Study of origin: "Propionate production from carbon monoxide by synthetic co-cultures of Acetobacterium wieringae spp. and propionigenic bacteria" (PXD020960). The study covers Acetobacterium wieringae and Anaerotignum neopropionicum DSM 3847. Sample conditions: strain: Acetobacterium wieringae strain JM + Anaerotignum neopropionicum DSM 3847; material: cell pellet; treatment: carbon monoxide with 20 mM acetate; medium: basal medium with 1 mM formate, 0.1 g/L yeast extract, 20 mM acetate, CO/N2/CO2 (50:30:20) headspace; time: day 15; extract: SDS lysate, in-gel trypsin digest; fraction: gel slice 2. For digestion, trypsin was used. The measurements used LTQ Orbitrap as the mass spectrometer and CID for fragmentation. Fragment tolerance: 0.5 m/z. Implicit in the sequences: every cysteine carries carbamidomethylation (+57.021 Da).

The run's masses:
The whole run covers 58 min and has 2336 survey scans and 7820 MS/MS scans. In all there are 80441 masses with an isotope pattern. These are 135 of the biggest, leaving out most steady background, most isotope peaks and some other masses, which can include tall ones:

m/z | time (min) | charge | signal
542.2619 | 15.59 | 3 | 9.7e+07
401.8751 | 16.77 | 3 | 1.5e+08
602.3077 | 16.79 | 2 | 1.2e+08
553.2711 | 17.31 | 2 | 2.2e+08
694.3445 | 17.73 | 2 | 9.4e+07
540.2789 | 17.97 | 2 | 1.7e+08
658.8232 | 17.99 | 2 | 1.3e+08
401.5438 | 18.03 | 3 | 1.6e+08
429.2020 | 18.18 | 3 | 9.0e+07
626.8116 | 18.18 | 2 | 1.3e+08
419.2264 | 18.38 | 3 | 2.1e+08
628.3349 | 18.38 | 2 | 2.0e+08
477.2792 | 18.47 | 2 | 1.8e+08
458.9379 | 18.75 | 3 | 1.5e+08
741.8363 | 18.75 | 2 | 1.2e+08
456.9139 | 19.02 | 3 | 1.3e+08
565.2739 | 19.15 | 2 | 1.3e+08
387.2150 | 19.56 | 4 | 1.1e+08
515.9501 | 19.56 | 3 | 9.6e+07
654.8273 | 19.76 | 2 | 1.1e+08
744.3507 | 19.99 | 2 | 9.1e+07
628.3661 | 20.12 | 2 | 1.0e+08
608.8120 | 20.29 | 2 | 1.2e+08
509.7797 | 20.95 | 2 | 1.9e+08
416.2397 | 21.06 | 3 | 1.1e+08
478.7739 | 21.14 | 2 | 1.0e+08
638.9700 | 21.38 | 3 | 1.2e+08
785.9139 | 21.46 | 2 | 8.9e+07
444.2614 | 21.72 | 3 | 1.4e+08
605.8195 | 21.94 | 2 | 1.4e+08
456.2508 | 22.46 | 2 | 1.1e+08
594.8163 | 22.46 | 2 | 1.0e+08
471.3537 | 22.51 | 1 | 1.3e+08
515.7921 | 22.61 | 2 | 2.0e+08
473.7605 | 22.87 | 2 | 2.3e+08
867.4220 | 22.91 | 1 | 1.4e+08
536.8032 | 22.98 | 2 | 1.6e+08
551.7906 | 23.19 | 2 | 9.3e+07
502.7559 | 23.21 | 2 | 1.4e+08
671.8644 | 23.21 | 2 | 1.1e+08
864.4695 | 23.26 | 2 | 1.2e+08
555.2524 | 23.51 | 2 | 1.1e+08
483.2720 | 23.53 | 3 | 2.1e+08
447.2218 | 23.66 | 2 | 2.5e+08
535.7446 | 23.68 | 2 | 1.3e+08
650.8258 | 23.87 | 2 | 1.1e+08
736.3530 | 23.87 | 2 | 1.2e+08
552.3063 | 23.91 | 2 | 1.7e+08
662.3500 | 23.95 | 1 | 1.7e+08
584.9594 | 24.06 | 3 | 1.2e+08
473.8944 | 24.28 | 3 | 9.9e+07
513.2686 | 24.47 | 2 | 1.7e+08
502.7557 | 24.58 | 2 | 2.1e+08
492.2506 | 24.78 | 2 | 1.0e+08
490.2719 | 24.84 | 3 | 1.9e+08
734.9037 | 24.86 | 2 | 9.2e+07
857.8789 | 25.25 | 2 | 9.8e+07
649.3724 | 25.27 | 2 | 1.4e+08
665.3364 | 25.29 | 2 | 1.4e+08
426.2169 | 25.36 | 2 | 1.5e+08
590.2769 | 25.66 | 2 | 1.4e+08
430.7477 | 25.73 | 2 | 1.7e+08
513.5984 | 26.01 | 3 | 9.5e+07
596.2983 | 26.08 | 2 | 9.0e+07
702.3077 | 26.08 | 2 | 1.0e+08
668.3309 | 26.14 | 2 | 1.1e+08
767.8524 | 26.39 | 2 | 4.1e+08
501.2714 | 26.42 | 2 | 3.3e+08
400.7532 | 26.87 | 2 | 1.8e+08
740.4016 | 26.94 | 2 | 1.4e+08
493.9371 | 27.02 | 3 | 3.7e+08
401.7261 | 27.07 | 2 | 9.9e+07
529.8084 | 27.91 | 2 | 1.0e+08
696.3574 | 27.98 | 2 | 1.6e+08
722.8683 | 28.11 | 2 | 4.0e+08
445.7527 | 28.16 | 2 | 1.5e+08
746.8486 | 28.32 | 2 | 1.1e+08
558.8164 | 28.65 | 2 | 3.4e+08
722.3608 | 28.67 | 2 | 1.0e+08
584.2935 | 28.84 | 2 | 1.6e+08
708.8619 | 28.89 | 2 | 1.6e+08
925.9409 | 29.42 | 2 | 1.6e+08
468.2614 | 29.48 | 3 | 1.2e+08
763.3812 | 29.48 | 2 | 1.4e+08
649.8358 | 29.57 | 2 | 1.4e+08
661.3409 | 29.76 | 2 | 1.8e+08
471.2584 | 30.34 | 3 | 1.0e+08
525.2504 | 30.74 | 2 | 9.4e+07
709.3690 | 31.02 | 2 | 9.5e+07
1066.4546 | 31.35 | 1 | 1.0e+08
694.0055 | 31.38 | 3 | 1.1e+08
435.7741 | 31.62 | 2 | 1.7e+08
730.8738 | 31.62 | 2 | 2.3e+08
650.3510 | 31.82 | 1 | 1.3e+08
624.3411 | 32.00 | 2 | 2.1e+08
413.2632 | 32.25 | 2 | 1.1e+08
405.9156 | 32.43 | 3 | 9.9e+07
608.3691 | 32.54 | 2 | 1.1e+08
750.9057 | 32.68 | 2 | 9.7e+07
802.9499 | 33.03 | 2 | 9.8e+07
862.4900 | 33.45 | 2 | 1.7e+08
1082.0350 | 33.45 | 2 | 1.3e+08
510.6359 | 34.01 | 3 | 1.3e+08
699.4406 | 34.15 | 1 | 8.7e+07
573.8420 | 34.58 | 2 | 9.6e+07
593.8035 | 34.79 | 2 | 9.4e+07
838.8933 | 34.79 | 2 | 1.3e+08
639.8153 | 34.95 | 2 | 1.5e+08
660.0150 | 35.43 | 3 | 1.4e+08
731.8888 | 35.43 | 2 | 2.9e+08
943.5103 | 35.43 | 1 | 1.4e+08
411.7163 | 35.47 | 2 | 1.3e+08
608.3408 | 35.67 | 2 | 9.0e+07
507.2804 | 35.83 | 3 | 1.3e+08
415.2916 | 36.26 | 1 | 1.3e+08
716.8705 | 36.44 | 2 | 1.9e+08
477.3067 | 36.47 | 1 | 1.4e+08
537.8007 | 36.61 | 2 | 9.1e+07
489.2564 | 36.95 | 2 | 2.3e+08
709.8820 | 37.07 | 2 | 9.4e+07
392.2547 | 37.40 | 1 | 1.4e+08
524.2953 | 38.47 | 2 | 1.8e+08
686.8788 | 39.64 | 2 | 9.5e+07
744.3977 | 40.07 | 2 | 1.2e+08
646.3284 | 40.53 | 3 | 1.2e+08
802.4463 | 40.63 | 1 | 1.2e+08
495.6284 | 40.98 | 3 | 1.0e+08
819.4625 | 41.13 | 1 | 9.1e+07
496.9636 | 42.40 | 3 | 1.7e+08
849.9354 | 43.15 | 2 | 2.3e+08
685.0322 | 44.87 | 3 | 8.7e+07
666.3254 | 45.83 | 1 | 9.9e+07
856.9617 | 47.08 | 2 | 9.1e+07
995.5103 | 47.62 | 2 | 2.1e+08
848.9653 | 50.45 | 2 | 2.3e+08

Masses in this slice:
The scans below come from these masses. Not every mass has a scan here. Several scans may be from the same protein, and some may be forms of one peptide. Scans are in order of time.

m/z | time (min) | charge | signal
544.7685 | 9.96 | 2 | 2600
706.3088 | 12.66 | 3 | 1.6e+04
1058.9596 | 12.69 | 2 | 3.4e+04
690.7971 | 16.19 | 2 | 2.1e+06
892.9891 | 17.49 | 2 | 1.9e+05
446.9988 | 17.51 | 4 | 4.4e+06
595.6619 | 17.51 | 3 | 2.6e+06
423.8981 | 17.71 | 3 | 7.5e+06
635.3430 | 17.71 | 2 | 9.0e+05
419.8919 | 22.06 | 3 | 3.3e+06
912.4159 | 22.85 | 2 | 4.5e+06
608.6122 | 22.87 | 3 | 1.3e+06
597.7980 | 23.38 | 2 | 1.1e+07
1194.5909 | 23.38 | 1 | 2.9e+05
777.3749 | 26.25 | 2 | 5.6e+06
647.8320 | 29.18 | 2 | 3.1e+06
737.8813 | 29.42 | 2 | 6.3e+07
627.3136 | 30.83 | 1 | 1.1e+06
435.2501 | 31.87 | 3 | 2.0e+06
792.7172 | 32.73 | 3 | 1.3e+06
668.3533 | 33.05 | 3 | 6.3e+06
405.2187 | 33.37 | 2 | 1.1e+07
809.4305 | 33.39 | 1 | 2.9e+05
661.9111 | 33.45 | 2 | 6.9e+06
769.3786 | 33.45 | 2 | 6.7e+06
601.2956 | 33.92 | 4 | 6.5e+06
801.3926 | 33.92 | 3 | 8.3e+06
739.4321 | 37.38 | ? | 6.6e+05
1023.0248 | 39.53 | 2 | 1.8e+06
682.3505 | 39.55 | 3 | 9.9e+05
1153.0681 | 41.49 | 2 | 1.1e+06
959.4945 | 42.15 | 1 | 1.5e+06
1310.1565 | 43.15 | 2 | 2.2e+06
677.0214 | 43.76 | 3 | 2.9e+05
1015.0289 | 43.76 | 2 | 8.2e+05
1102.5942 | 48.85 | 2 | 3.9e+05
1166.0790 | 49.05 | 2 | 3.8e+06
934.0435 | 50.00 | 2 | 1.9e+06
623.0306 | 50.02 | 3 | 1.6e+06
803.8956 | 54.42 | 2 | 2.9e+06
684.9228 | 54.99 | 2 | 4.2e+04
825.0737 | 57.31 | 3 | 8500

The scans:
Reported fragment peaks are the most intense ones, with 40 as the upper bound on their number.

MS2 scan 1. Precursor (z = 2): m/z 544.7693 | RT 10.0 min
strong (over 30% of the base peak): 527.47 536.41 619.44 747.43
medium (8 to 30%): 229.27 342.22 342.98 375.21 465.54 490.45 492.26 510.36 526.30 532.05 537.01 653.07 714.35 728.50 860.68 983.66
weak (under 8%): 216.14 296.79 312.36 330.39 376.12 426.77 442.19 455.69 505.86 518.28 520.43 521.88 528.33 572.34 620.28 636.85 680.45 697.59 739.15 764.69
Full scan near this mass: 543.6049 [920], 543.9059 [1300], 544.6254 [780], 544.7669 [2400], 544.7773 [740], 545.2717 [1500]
Assignments: [(229.27, "b2"), (342.22, "b3"), (375.21, "y3"), (376.12, "y3 isotope"), (490.45, "y4"), (619.44, "y5"), (620.28, "y5 isotope"), (697.59, "b6-17"), (714.35, "b6"), (747.43, "y6"), (860.68, "y7")]
Best hit: NNLKEDAER
Est. probability: 0.99

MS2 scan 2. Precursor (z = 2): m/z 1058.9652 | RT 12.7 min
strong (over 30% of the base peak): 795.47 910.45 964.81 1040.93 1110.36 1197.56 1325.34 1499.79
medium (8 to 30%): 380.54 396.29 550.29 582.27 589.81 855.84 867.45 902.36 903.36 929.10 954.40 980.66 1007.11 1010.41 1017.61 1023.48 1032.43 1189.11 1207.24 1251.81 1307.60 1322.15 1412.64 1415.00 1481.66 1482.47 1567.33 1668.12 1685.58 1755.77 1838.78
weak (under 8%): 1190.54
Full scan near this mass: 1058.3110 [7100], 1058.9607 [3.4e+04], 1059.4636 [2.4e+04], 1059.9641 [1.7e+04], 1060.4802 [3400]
Assignments: [(550.29, "y5"), (795.47, "y8"), (902.36, "b10-18"), (903.36, "b10-17"), (910.45, "y9"), (964.81, "y20^2+"), (1023.48, "y10"), (1110.36, "y11"), (1190.54, "b13-17"), (1197.56, "y12"), (1307.60, "y14-18"), (1325.34, "y14"), (1412.64, "y15"), (1481.66, "y16-18"), (1499.79, "y16"), (1685.58, "y18"), (1755.77, "b19"), (1838.78, "b20-18")]
Best hit: TSNEGESSGASSIDSGTSTTNK
Est. probability: 0.99

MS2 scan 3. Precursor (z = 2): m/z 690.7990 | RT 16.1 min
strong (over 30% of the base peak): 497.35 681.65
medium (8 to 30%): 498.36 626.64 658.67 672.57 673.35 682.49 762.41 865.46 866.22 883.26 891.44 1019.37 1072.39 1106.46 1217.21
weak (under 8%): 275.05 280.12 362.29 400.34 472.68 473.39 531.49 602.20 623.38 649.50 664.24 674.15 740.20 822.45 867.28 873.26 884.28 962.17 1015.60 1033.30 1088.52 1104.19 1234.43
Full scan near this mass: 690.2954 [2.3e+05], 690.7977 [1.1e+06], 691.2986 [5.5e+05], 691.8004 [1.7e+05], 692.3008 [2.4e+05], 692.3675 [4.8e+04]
Assignments: [(275.05, "b2"), (362.29, "b3"), (531.49, "y5"), (602.20, "b6-17"), (681.65, "precursor-18^2+"), (762.41, "y7"), (873.26, "y8-18"), (891.44, "y8"), (962.17, "b9-17"), (1019.37, "y10"), (1033.30, "b10-17"), (1088.52, "y11-18"), (1106.46, "y11"), (1234.43, "b12")]
Best hit: CNSGAEACEAALK
Est. probability: 0.99

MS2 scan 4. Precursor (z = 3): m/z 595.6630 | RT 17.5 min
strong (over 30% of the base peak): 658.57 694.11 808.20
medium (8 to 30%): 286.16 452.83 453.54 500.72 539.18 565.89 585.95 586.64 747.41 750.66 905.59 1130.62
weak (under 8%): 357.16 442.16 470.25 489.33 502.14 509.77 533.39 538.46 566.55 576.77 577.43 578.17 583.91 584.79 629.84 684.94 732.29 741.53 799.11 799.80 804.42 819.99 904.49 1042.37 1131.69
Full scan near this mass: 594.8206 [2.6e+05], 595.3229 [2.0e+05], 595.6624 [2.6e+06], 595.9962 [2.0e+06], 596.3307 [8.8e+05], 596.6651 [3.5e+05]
Assignments: [(286.16, "b3"), (470.25, "b5"), (489.33, "y4"), (500.72, "y14^3+"), (539.18, "y15^3+"), (565.89, "y10^2+"), (629.84, "y11^2+"), (658.57, "y12^2+"), (684.94, "y13-18^2+"), (694.11, "y13^2+"), (741.53, "y14-18^2+"), (747.41, "y6"), (750.66, "y14^2+"), (799.11, "y15-18^2+"), (808.20, "y15^2+"), (819.99, "b16^2+"), (1130.62, "y10"), (1131.69, "y10 isotope")]
Best hit: GIDLAGKPASKEETIQK
Est. probability: 0.99

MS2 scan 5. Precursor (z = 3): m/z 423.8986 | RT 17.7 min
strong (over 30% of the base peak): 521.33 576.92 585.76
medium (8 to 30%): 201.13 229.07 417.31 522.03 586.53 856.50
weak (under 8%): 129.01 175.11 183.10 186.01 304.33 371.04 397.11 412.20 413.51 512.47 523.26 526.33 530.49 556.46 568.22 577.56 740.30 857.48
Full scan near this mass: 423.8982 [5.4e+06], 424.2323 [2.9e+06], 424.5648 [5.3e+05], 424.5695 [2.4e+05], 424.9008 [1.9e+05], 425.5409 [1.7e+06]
Assignments: [(201.13, "a2"), (229.07, "b2"), (417.31, "y3"), (521.33, "y9^2+"), (530.49, "y4"), (576.92, "y10-18^2+"), (585.76, "y10^2+"), (740.30, "b7"), (856.50, "y7"), (857.48, "y7 isotope")]
Best hit: VEGKPNDLIER
Est. probability: 0.99

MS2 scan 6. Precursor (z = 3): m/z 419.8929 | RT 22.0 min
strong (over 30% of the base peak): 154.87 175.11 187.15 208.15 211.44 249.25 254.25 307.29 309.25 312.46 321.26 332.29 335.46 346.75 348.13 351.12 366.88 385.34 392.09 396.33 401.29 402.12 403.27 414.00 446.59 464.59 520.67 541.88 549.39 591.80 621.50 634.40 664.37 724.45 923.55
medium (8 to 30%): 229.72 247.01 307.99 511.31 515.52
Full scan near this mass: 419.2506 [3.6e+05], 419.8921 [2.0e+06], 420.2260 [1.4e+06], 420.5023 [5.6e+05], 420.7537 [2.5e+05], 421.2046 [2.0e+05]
Assignments: [(366.88, "y10^3+"), (414.00, "precursor-18^3+"), (464.59, "y8^2+"), (520.67, "y9^2+"), (549.39, "y10^2+")]
Best hit: CGIDRPIEIGK
Est. probability: 0.30

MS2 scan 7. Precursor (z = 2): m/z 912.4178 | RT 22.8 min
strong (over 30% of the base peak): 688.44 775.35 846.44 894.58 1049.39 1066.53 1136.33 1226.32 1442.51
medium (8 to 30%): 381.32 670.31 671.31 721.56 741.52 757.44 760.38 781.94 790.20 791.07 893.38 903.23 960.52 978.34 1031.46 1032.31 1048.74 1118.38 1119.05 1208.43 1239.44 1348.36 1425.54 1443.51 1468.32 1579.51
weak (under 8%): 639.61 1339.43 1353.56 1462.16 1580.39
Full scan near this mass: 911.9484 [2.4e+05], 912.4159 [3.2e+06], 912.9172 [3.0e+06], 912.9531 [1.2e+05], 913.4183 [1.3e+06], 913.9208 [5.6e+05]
Assignments: [(670.31, "y13^2+ or y7-18"), (688.44, "y7"), (775.35, "y8"), (846.44, "y9"), (903.23, "precursor-18^2+"), (960.52, "b9-18"), (978.34, "b9"), (1031.46, "b10-18"), (1032.31, "b10-17"), (1049.39, "b10"), (1066.53, "y11"), (1118.38, "b11-18"), (1136.33, "b11"), (1208.43, "y12-18"), (1226.32, "y12"), (1339.43, "y13"), (1348.36, "b13"), (1468.32, "y14")]
Best hit: AANVELCGYASPDNGGTK
Est. probability: 0.99

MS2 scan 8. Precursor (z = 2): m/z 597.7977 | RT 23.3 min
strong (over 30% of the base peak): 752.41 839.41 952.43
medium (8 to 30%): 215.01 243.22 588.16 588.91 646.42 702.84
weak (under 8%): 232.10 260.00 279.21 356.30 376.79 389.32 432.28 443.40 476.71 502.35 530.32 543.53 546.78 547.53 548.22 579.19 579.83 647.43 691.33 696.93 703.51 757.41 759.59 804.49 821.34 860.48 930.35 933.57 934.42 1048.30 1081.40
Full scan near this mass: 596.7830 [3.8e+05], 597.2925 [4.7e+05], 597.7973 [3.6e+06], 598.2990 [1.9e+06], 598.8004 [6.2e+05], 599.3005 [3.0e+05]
Assignments: [(215.01, "a2"), (243.22, "b2"), (356.30, "b3"), (376.79, "y6^2+"), (443.40, "b4"), (752.41, "y6"), (821.34, "y7-18"), (839.41, "y7"), (933.57, "a8"), (952.43, "y8")]
Best hit: IEISPEEYSK
Est. probability: 0.99

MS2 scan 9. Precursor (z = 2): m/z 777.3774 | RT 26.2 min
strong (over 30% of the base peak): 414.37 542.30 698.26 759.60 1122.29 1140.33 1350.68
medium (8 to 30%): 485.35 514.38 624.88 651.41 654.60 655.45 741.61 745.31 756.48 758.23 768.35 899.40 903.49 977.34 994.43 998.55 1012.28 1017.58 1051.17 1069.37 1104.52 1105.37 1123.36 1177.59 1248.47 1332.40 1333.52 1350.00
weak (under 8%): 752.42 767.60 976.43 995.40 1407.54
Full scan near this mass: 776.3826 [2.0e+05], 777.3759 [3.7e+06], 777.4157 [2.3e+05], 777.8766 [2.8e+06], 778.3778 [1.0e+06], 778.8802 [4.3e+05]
Assignments: [(414.37, "y4"), (485.35, "y5"), (542.30, "y6"), (624.88, "y12^2+"), (651.41, "b6"), (655.45, "y7"), (698.26, "y13^2+"), (756.48, "y8"), (768.35, "precursor-18^2+"), (899.40, "b8"), (903.49, "y9"), (994.43, "b9-18"), (1017.58, "y10"), (1069.37, "b10"), (1140.33, "b11"), (1177.59, "y11"), (1350.68, "b13"), (1407.54, "b14")]
Best hit: ASFACNM(+15.99)TLGAPIGK
Est. probability: 0.99

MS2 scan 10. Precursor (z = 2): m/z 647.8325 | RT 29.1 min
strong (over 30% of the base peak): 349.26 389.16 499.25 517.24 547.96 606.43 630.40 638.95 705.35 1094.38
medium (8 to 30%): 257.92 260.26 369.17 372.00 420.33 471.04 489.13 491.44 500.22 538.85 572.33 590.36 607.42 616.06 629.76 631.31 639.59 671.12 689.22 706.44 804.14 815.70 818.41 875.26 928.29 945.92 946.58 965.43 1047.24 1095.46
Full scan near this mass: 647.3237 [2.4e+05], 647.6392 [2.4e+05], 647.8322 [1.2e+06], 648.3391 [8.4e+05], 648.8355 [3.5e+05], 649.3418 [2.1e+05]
Assignments: [(349.26, "y3"), (420.33, "y4"), (491.44, "y5"), (547.96, "y10^2+"), (572.33, "b5-18"), (590.36, "b5"), (606.43, "y6"), (607.42, "y6 isotope"), (638.95, "precursor-18^2+"), (689.22, "b6"), (705.35, "y7"), (706.44, "y7 isotope"), (818.41, "y8"), (875.26, "b8"), (928.29, "b9-18"), (946.58, "b9"), (965.43, "y9"), (1094.38, "y10"), (1095.46, "y10 isotope")]
Best hit: TVEM(+15.99)LVDAATTK
Est. probability: 0.99

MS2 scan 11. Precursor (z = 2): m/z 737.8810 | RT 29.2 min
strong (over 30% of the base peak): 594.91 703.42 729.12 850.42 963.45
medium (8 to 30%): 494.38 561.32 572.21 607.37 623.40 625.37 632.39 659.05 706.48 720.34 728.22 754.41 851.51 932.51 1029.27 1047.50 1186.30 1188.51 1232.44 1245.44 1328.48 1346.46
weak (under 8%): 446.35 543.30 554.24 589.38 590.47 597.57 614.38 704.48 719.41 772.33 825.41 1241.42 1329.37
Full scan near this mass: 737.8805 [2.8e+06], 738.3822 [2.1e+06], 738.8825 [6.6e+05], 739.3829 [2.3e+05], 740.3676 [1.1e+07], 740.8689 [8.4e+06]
Assignments: [(446.35, "y4"), (494.38, "b6-18"), (543.30, "y5-18"), (561.32, "y5"), (594.91, "y11^2+"), (607.37, "b7-18"), (623.40, "y12^2+"), (625.37, "b7"), (632.39, "y6"), (659.05, "y13^2+"), (703.42, "y7"), (704.48, "y7 isotope"), (729.12, "precursor-18^2+"), (754.41, "b8-18"), (772.33, "b8"), (825.41, "b9-18"), (850.42, "y8"), (851.51, "y8 isotope"), (963.45, "y9"), (1029.27, "b11"), (1188.51, "y11"), (1245.44, "y12"), (1328.48, "b14"), (1329.37, "b14 isotope")]
Best hit: TGAGPQIFAADEAVK
Est. probability: 0.99

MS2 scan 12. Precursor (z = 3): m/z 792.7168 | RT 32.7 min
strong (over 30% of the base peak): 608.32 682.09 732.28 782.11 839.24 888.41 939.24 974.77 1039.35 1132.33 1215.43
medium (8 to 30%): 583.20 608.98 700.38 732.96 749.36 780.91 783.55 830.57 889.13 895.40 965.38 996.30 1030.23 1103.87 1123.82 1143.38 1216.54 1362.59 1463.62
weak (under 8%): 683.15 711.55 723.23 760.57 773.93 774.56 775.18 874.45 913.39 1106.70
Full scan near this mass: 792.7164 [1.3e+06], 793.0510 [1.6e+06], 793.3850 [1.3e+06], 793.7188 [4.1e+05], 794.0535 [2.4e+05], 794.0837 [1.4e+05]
Assignments: [(583.20, "b6-18"), (608.32, "y10^2+"), (682.09, "y11^2+"), (700.38, "b7"), (711.55, "y6"), (723.23, "y12-18^2+"), (732.28, "y12^2+"), (782.11, "y13^2+"), (839.24, "y14^2+"), (874.45, "y7"), (888.41, "y15^2+"), (895.40, "b9-18"), (913.39, "b9"), (939.24, "y16^2+"), (965.38, "y17-18^2+"), (974.77, "y17^2+"), (1030.23, "y18-18^2+"), (1039.35, "y18^2+"), (1103.87, "y19^2+"), (1106.70, "b20-18^2+"), (1132.33, "y20^2+"), (1215.43, "y10"), (1216.54, "y10 isotope"), (1362.59, "y11"), (1463.62, "y12")]
Best hit: IGEEATVNVTFPDEYHAENLK
Est. probability: 0.99

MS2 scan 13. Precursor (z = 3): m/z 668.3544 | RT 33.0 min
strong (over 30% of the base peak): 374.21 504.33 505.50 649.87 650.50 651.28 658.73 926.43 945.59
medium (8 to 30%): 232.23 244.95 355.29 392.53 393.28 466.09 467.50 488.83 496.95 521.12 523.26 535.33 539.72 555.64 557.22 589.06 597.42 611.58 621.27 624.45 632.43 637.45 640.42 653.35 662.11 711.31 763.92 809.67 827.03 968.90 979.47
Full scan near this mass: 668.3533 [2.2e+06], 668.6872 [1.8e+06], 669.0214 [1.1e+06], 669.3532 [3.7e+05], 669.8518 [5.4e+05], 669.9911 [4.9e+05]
Assignments: none
Best hit: unassigned

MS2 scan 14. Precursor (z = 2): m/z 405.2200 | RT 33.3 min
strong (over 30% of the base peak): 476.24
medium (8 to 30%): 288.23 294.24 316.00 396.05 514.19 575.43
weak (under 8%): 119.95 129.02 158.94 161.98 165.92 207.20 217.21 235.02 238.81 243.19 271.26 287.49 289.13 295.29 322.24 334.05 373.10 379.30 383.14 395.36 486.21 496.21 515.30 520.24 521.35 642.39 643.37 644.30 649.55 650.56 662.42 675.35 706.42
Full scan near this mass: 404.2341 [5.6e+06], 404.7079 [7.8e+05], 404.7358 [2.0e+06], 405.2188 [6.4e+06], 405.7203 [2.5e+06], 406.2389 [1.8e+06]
Assignments: [(207.20, "a2"), (217.21, "b2-18"), (235.02, "b2"), (238.81, "y4^2+"), (288.23, "y5^2+"), (316.00, "b3-18"), (334.05, "b3"), (396.05, "precursor-18^2+"), (476.24, "y4"), (575.43, "y5"), (662.42, "y6")]
Best hit: FSVPGFR
Est. probability: 0.99

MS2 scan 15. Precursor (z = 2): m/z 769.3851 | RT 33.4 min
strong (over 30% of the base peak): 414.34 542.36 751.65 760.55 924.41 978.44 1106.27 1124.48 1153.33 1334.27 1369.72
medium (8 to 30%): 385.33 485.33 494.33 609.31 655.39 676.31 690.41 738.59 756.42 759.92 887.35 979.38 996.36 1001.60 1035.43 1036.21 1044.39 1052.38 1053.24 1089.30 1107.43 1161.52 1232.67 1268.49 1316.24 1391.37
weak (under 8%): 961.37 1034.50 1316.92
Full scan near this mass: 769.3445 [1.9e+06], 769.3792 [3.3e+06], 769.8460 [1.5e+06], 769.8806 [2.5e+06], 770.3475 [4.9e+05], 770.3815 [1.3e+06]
Compared with scan 9, this peptide measures about 15.98 Da lighter. The peaks in common include that scan's y4, y5, y6, y7 and y8. Moved by the same mass, divided by the ion's charge: scan 9's b11 to 1124.48, y9 to 887.35, y10 to 1001.60, y11 to 1161.52, y13^2+ to 690.41.
Assignments: [(414.34, "y4"), (485.33, "y5"), (542.36, "y6"), (655.39, "y7"), (690.41, "y13^2+"), (756.42, "y8"), (760.55, "precursor-18^2+"), (887.35, "y9"), (978.44, "b9-18"), (996.36, "b9"), (1001.60, "y10"), (1035.43, "b10-18"), (1124.48, "b11"), (1161.52, "y11"), (1232.67, "y12")]
Best hit: ASFACNMTLGAPIGK
Est. probability: 0.99

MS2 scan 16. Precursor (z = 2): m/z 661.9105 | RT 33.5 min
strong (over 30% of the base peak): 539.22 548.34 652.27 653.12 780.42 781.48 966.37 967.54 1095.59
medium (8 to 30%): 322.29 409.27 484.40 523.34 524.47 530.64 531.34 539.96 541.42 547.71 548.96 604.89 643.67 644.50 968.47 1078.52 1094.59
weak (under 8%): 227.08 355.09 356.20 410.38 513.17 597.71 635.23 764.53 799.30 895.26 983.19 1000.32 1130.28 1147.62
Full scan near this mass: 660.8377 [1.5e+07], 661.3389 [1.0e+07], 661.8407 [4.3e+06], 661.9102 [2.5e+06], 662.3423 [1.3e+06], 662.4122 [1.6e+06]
Assignments: [(227.08, "b2"), (355.09, "b3"), (409.27, "b4-17"), (484.40, "y4"), (539.96, "y10-18^2+"), (548.96, "y10^2+"), (653.12, "precursor-18^2+"), (1078.52, "y10-18")]
Best hit: LLQAQTALPVIR
Est. probability: 0.65
Also possible: ILAGTKRNLAHK as its M+1 isotope [0.15]
Different peptides fit this precursor.

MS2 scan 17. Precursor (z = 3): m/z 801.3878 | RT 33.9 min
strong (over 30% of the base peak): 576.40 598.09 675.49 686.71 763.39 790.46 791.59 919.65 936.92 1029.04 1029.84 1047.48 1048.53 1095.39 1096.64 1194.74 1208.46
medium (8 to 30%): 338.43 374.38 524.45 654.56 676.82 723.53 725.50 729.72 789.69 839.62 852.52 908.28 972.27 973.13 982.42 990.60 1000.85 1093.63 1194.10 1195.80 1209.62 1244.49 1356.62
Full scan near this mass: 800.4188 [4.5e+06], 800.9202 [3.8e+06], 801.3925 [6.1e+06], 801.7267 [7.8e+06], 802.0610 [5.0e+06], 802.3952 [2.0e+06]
Assignments: [(338.43, "y6^2+"), (374.38, "y3"), (524.45, "y10^2+"), (576.40, "y5"), (598.09, "y11^2+"), (654.56, "y12^2+"), (675.49, "y6"), (686.71, "y21^3+"), (725.50, "b8"), (729.72, "y22^3+"), (763.39, "y23^3+"), (790.46, "y7"), (839.62, "y16^2+"), (908.28, "y17^2+"), (919.65, "y8"), (936.92, "y18^2+"), (972.27, "y19^2+"), (982.42, "b11"), (990.60, "y9"), (1000.85, "y20^2+"), (1029.04, "y21^2+"), (1047.48, "y10"), (1048.53, "y10 isotope"), (1093.63, "y22^2+"), (1095.39, "b12"), (1194.74, "y11"), (1195.80, "y11 isotope"), (1208.46, "b13"), (1209.62, "b13 isotope")]
Best hit: DTEGGAGHGSLIIFGAEDVSDAKR
Est. probability: 0.99

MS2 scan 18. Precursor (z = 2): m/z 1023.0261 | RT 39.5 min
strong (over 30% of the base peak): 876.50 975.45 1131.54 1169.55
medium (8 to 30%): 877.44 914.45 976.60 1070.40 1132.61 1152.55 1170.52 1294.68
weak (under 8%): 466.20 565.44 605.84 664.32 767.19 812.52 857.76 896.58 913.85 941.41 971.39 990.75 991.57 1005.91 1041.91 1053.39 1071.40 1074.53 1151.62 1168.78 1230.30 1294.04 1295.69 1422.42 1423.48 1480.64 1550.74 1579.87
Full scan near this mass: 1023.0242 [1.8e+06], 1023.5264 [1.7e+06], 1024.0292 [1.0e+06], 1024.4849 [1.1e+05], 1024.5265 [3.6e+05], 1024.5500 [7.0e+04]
Assignments: [(466.20, "y4"), (565.44, "y5"), (664.32, "y6"), (876.50, "y8"), (877.44, "y8 isotope"), (914.45, "b7"), (971.39, "b8"), (975.45, "y9"), (976.60, "y9 isotope"), (1053.39, "b9-17"), (1070.40, "b9"), (1071.40, "b9 isotope"), (1074.53, "y10"), (1131.54, "y11"), (1132.61, "y11 isotope"), (1151.62, "b10-18"), (1152.55, "b10-17"), (1169.55, "b10"), (1170.52, "b10 isotope"), (1294.68, "y12"), (1295.69, "y12 isotope"), (1480.64, "b13"), (1550.74, "y14"), (1579.87, "b14")]
Best hit: LFAYQQYGVVPDVVTM(+15.99)AK
Est. probability: 0.99

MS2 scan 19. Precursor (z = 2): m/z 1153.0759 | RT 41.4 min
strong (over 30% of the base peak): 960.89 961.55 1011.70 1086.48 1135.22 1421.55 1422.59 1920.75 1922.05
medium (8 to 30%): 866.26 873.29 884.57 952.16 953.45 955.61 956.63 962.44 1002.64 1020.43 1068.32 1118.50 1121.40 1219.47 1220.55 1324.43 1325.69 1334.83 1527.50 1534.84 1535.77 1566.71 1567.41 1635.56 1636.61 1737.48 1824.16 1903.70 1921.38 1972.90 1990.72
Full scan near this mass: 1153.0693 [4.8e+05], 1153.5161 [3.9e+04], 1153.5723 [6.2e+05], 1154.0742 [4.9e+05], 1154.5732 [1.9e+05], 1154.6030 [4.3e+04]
Assignments: [(866.26, "b9-18"), (884.57, "b9"), (953.45, "b10-18"), (955.61, "y9"), (956.63, "y9 isotope"), (960.89, "y18^2+"), (1002.64, "y19-18^2+"), (1011.70, "y19^2+"), (1068.32, "y20^2+ or b11-18"), (1086.48, "b11"), (1118.50, "y10"), (1219.47, "y11"), (1220.55, "y11 isotope"), (1421.55, "y13"), (1422.59, "y13 isotope"), (1534.84, "y14"), (1535.77, "y14 isotope"), (1566.71, "b15"), (1635.56, "y15"), (1636.61, "y15 isotope"), (1920.75, "y18"), (1972.90, "b19-18"), (1990.72, "b19")]
Best hit: GLITPSTTISDTYTDFGGYAPK
Est. probability: 0.90

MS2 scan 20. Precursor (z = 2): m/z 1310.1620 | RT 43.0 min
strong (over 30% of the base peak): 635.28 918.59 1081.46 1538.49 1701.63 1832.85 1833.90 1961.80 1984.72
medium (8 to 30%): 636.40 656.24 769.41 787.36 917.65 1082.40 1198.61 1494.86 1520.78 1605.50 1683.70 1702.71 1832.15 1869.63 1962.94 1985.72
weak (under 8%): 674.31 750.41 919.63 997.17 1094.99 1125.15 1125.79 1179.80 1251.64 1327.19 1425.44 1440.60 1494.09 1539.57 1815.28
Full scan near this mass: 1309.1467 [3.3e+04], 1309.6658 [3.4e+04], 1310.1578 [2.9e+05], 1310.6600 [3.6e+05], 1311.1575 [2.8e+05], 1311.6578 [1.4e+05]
Assignments: [(635.28, "y5"), (636.40, "y5 isotope"), (750.41, "y6"), (769.41, "b7-18"), (787.36, "b7"), (918.59, "y8"), (919.63, "y8 isotope"), (1081.46, "y9"), (1082.40, "y9 isotope"), (1094.99, "y20^2+"), (1125.79, "b10"), (1179.80, "y22^2+"), (1251.64, "y11"), (1425.44, "b14"), (1494.86, "y14"), (1520.78, "b15-18"), (1538.49, "b15"), (1539.57, "b15 isotope"), (1683.70, "b16-18"), (1701.63, "b16"), (1702.71, "b16 isotope"), (1832.85, "y17"), (1833.90, "y17 isotope"), (1869.63, "b18"), (1961.80, "y18"), (1962.94, "y18 isotope"), (1984.72, "b19"), (1985.72, "b19 isotope")]
Best hit: TCGIILEPIQGEGGIYPADPDYLK
Est. probability: 0.99

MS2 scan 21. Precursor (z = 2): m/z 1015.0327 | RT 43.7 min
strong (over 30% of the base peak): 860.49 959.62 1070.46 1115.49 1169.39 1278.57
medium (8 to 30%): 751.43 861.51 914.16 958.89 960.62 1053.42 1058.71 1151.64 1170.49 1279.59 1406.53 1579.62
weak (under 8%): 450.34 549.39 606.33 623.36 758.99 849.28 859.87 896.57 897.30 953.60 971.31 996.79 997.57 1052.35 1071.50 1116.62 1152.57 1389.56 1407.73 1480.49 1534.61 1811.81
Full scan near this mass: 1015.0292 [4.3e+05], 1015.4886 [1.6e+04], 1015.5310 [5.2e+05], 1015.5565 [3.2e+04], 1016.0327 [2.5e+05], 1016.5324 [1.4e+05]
Relative to scan 18, the neutral mass is about 15.99 Da lighter. The peaks in common include that scan's b7, b8, b9, b10, b13 and b14. Shifted by that mass: scan 18's y4 to 450.34, y8 to 860.49, y9 to 959.62, y10 to 1058.71, y11 to 1115.49.
Assignments: [(450.34, "y4"), (606.33, "b5-17"), (623.36, "b5"), (751.43, "b6"), (758.99, "y14-18^2+"), (849.28, "y15^2+"), (860.49, "y8"), (861.51, "y8 isotope"), (896.57, "b7-18"), (897.30, "b7-17"), (914.16, "b7"), (958.89, "y17^2+"), (959.62, "y9"), (960.62, "y9 isotope"), (971.31, "b8"), (1052.35, "b9-18"), (1053.42, "b9-17"), (1058.71, "y10"), (1070.46, "b9"), (1071.50, "b9 isotope"), (1115.49, "y11"), (1116.62, "y11 isotope"), (1151.64, "b10-18"), (1169.39, "b10"), (1170.49, "b10 isotope"), (1278.57, "y12"), (1279.59, "y12 isotope"), (1389.56, "y13-17"), (1406.53, "y13"), (1480.49, "b13"), (1534.61, "y14"), (1579.62, "b14"), (1811.81, "b16")]
Best hit: LFAYQQYGVVPDVVTMAK
Est. probability: 0.99

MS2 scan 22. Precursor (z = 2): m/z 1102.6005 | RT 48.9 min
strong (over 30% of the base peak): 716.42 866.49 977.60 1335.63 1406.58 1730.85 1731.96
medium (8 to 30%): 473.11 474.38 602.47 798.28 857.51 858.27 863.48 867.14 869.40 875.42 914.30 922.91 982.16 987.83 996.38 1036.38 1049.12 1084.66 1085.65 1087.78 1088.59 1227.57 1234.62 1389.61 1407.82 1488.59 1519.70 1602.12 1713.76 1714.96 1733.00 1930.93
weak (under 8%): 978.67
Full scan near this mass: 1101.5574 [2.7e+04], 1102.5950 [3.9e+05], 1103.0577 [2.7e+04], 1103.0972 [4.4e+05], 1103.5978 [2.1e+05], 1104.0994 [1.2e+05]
Assignments: [(473.11, "b4"), (474.38, "y4"), (602.47, "y5"), (716.42, "y6"), (798.28, "b7"), (857.51, "y15-18^2+"), (863.48, "y7"), (866.49, "y15^2+"), (869.40, "b8"), (922.91, "y16^2+"), (977.60, "y8"), (978.67, "y8 isotope"), (996.38, "y17^2+"), (1227.57, "b11"), (1234.62, "y10"), (1335.63, "y11"), (1389.61, "y12-17"), (1406.58, "y12"), (1488.59, "b13"), (1519.70, "y13"), (1713.76, "b15-17 or y15-18"), (1730.85, "b15"), (1731.96, "y15"), (1733.00, "y15 isotope"), (1930.93, "b17")]
Best hit: VLFLPDIATEQNFNQSLVR
Est. probability: 0.90

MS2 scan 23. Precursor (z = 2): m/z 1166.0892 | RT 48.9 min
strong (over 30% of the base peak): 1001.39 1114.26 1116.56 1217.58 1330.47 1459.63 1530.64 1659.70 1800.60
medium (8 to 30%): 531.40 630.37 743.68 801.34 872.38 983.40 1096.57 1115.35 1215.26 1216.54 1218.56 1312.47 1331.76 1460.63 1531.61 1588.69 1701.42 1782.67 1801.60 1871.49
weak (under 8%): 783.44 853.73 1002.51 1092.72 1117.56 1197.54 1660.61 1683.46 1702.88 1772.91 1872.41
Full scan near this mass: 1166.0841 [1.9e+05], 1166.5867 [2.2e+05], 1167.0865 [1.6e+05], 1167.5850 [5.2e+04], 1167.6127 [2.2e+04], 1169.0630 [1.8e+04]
Assignments: [(531.40, "y5"), (630.37, "y6"), (783.44, "b8-18"), (801.34, "b8"), (872.38, "y8 or b9"), (983.40, "b10-18 or y9-18"), (1001.39, "y9 or b10"), (1096.57, "b11-18"), (1114.26, "b11"), (1115.35, "b11 isotope"), (1116.56, "y10"), (1117.56, "y10 isotope"), (1197.54, "b12-18"), (1215.26, "b12"), (1217.58, "y11"), (1218.56, "y11 isotope"), (1312.47, "b13-18"), (1330.47, "y12 or b13"), (1459.63, "y13"), (1460.63, "y13 isotope"), (1530.64, "y14"), (1531.61, "y14 isotope"), (1588.69, "b15"), (1659.70, "y15"), (1660.61, "y15 isotope"), (1683.46, "b16-18"), (1701.42, "b16"), (1772.91, "y16"), (1782.67, "b17-18"), (1800.60, "b17"), (1801.60, "b17 isotope"), (1871.49, "b18"), (1872.41, "b18 isotope")]
Best hit: GAEVDSLEAEITDEEIVAELAK
Est. probability: 0.90

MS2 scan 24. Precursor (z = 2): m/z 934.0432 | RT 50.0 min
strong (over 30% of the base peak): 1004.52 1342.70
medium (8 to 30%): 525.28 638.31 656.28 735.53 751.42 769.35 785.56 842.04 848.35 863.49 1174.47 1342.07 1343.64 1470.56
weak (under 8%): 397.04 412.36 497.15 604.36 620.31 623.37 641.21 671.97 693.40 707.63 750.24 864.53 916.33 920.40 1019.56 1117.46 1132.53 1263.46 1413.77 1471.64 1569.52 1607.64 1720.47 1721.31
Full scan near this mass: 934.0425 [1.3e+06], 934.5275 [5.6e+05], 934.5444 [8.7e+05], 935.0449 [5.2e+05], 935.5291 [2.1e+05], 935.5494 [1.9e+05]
Assignments: [(397.04, "b4"), (497.15, "a6"), (525.28, "b6"), (623.37, "y13^2+"), (671.97, "y14^2+"), (693.40, "b8"), (707.63, "y15^2+"), (735.53, "y7"), (750.24, "b9"), (785.56, "y17^2+"), (842.04, "y18^2+"), (848.35, "y8"), (863.49, "b10"), (864.53, "b10 isotope"), (920.40, "b11"), (1004.52, "y10"), (1019.56, "b12"), (1117.46, "y11"), (1132.53, "b13"), (1174.47, "y12"), (1263.46, "b14"), (1342.70, "y14"), (1343.64, "y14 isotope"), (1413.77, "y15"), (1470.56, "y16"), (1471.64, "y16 isotope"), (1607.64, "b18")]
Best hit: AIIVGAPAGIGVLMSDAALK
Est. probability: 0.99

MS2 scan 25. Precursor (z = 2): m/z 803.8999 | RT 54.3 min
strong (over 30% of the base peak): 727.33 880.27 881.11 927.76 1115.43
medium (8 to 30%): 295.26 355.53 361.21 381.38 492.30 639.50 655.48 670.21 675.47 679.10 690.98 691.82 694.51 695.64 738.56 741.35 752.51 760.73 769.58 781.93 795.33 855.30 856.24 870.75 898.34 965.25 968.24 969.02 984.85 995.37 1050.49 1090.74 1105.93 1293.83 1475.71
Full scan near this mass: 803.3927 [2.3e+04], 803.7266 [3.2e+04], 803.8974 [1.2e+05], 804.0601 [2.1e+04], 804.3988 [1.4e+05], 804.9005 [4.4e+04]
Assignments: [(492.30, "y4"), (639.50, "y5"), (727.33, "b7"), (752.51, "y6"), (855.30, "b8"), (880.27, "y7"), (881.11, "y7 isotope"), (968.24, "b9"), (1050.49, "y9"), (1115.43, "b10"), (1293.83, "y11"), (1475.71, "b13")]
Best hit: AEIDQAVQIFAECL
Est. probability: 0.90

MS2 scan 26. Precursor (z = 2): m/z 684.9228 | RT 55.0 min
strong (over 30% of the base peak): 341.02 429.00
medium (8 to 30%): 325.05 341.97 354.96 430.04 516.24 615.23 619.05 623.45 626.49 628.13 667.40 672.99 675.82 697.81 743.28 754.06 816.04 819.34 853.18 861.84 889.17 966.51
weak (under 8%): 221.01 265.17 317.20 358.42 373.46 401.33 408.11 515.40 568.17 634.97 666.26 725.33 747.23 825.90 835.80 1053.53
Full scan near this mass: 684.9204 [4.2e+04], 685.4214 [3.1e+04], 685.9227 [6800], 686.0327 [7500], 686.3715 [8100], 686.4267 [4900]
Assignments: [(401.33, "y4"), (516.24, "b5"), (615.23, "b6"), (626.49, "y7"), (675.82, "precursor-18^2+"), (725.33, "b8-18"), (743.28, "b8"), (853.18, "y10"), (966.51, "y11"), (1053.53, "a12")]
Best hit: AFAIIVGAPAGIGVL
Est. probability: 0.75

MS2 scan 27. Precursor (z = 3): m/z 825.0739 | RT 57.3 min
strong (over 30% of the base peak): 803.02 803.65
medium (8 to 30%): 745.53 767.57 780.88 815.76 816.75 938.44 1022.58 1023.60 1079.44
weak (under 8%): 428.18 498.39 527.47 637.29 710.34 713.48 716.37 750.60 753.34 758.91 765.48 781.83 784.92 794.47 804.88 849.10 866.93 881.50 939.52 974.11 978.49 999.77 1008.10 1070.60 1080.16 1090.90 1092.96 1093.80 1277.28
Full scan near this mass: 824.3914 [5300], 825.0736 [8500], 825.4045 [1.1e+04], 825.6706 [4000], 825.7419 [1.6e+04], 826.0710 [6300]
Assignments: none
Best hit: no confident match

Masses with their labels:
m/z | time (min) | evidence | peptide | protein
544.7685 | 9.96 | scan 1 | NNLKEDAER | tig
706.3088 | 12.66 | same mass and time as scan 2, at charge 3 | TSNEGESSGASSIDSGTSTTNK | pbpF
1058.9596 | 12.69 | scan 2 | TSNEGESSGASSIDSGTSTTNK | pbpF
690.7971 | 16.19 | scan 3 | CNSGAEACEAALK | Acetylornithine aminotransferase (A0A1F2PIX2)
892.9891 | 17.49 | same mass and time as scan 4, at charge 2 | GIDLAGKPASKEETIQK | Fructose-specific PTS transporter subunit EIIC (A0ABY6HIB0)
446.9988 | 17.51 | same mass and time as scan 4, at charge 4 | GIDLAGKPASKEETIQK | Fructose-specific PTS transporter subunit EIIC (A0ABY6HIB0)
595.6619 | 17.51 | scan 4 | GIDLAGKPASKEETIQK | Fructose-specific PTS transporter subunit EIIC (A0ABY6HIB0)
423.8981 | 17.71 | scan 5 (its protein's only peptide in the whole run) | VEGKPNDLIER | purB (rests on one peptide)
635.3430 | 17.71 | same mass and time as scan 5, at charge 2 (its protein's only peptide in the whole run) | VEGKPNDLIER | purB (rests on one peptide)
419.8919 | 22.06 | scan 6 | CGIDRPIEIGK (only a guess) | -
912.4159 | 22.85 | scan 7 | AANVELCGYASPDNGGTK | pduB
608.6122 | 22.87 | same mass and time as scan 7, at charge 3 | AANVELCGYASPDNGGTK | pduB
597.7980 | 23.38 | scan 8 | IEISPEEYSK | tig
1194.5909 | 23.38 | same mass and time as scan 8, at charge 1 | IEISPEEYSK | tig
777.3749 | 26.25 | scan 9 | ASFACNM(+15.99)TLGAPIGK | pduB
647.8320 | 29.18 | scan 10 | TVEM(+15.99)LVDAATTK | tig
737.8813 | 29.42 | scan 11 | TGAGPQIFAADEAVK | pduB
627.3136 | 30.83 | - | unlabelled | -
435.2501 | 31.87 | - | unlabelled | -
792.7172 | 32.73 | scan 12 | IGEEATVNVTFPDEYHAENLK | tig
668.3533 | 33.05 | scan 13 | unlabelled | -
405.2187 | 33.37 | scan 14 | FSVPGFR | tig
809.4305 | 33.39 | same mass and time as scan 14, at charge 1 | FSVPGFR | tig
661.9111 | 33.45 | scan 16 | LLQAQTALPVIR (uncertain) | trpF, if the peptide is right
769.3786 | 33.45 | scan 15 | ASFACNMTLGAPIGK | pduB
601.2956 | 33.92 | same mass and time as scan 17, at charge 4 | DTEGGAGHGSLIIFGAEDVSDAKR | pduB
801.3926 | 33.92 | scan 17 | DTEGGAGHGSLIIFGAEDVSDAKR | pduB
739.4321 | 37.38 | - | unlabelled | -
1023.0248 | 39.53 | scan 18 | LFAYQQYGVVPDVVTM(+15.99)AK | Acetylornithine aminotransferase (A0A1F2PIX2)
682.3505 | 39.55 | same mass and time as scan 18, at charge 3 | LFAYQQYGVVPDVVTM(+15.99)AK | Acetylornithine aminotransferase (A0A1F2PIX2)
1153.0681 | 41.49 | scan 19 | GLITPSTTISDTYTDFGGYAPK | pbpF
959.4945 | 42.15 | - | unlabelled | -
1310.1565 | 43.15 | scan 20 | TCGIILEPIQGEGGIYPADPDYLK | Acetylornithine aminotransferase (A0A1F2PIX2)
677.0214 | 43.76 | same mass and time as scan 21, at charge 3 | LFAYQQYGVVPDVVTMAK | Acetylornithine aminotransferase (A0A1F2PIX2)
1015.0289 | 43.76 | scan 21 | LFAYQQYGVVPDVVTMAK | Acetylornithine aminotransferase (A0A1F2PIX2)
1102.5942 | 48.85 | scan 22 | VLFLPDIATEQNFNQSLVR | pbpF
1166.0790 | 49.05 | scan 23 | GAEVDSLEAEITDEEIVAELAK | tig
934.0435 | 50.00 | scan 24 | AIIVGAPAGIGVLMSDAALK | pduB
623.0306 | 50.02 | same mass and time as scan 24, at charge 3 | AIIVGAPAGIGVLMSDAALK | pduB
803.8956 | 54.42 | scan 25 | AEIDQAVQIFAECL | Acetylornithine aminotransferase (A0A1F2PIX2)
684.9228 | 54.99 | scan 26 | AFAIIVGAPAGIGVL (uncertain) | pduB, if the peptide is right
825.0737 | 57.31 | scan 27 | unlabelled | -

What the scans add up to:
- Scans 1, 8, 10, 12, 14 and 23: 6 peptides of Trigger factor (tig, A0A5D0WVK8, Acetobacterium wieringae). These scans cover residues 24-33, 46-52, 131-152, 217-237, 354-362 and 425-436 of its 439 residues.
- Scans 2, 19 and 22: 3 peptides of Penicillin-binding protein 1A (pbpF, A0A1F2PIV6, Acetobacterium wieringae). These scans cover residues 139-157, 404-425 and 638-659 of its 730 residues.
- Scans 3, 18, 20, 21 and 25: 4 peptides of Acetylornithine aminotransferase (argD_2, A0A1F2PIX2, Acetobacterium wieringae). These scans cover residues 99-111, 181-204, 232-249 and 377-390 of its 390 residues.
- Scans 7, 9, 11, 15, 17 and 24: 5 peptides of Propanediol utilization microcompartment protein PduB (pduB, A0A1F2PF52, Acetobacterium wieringae). These scans cover residues 78-92, 106-129, 161-175 and 178-215 of its 261 residues. Scan 26 may belong here too.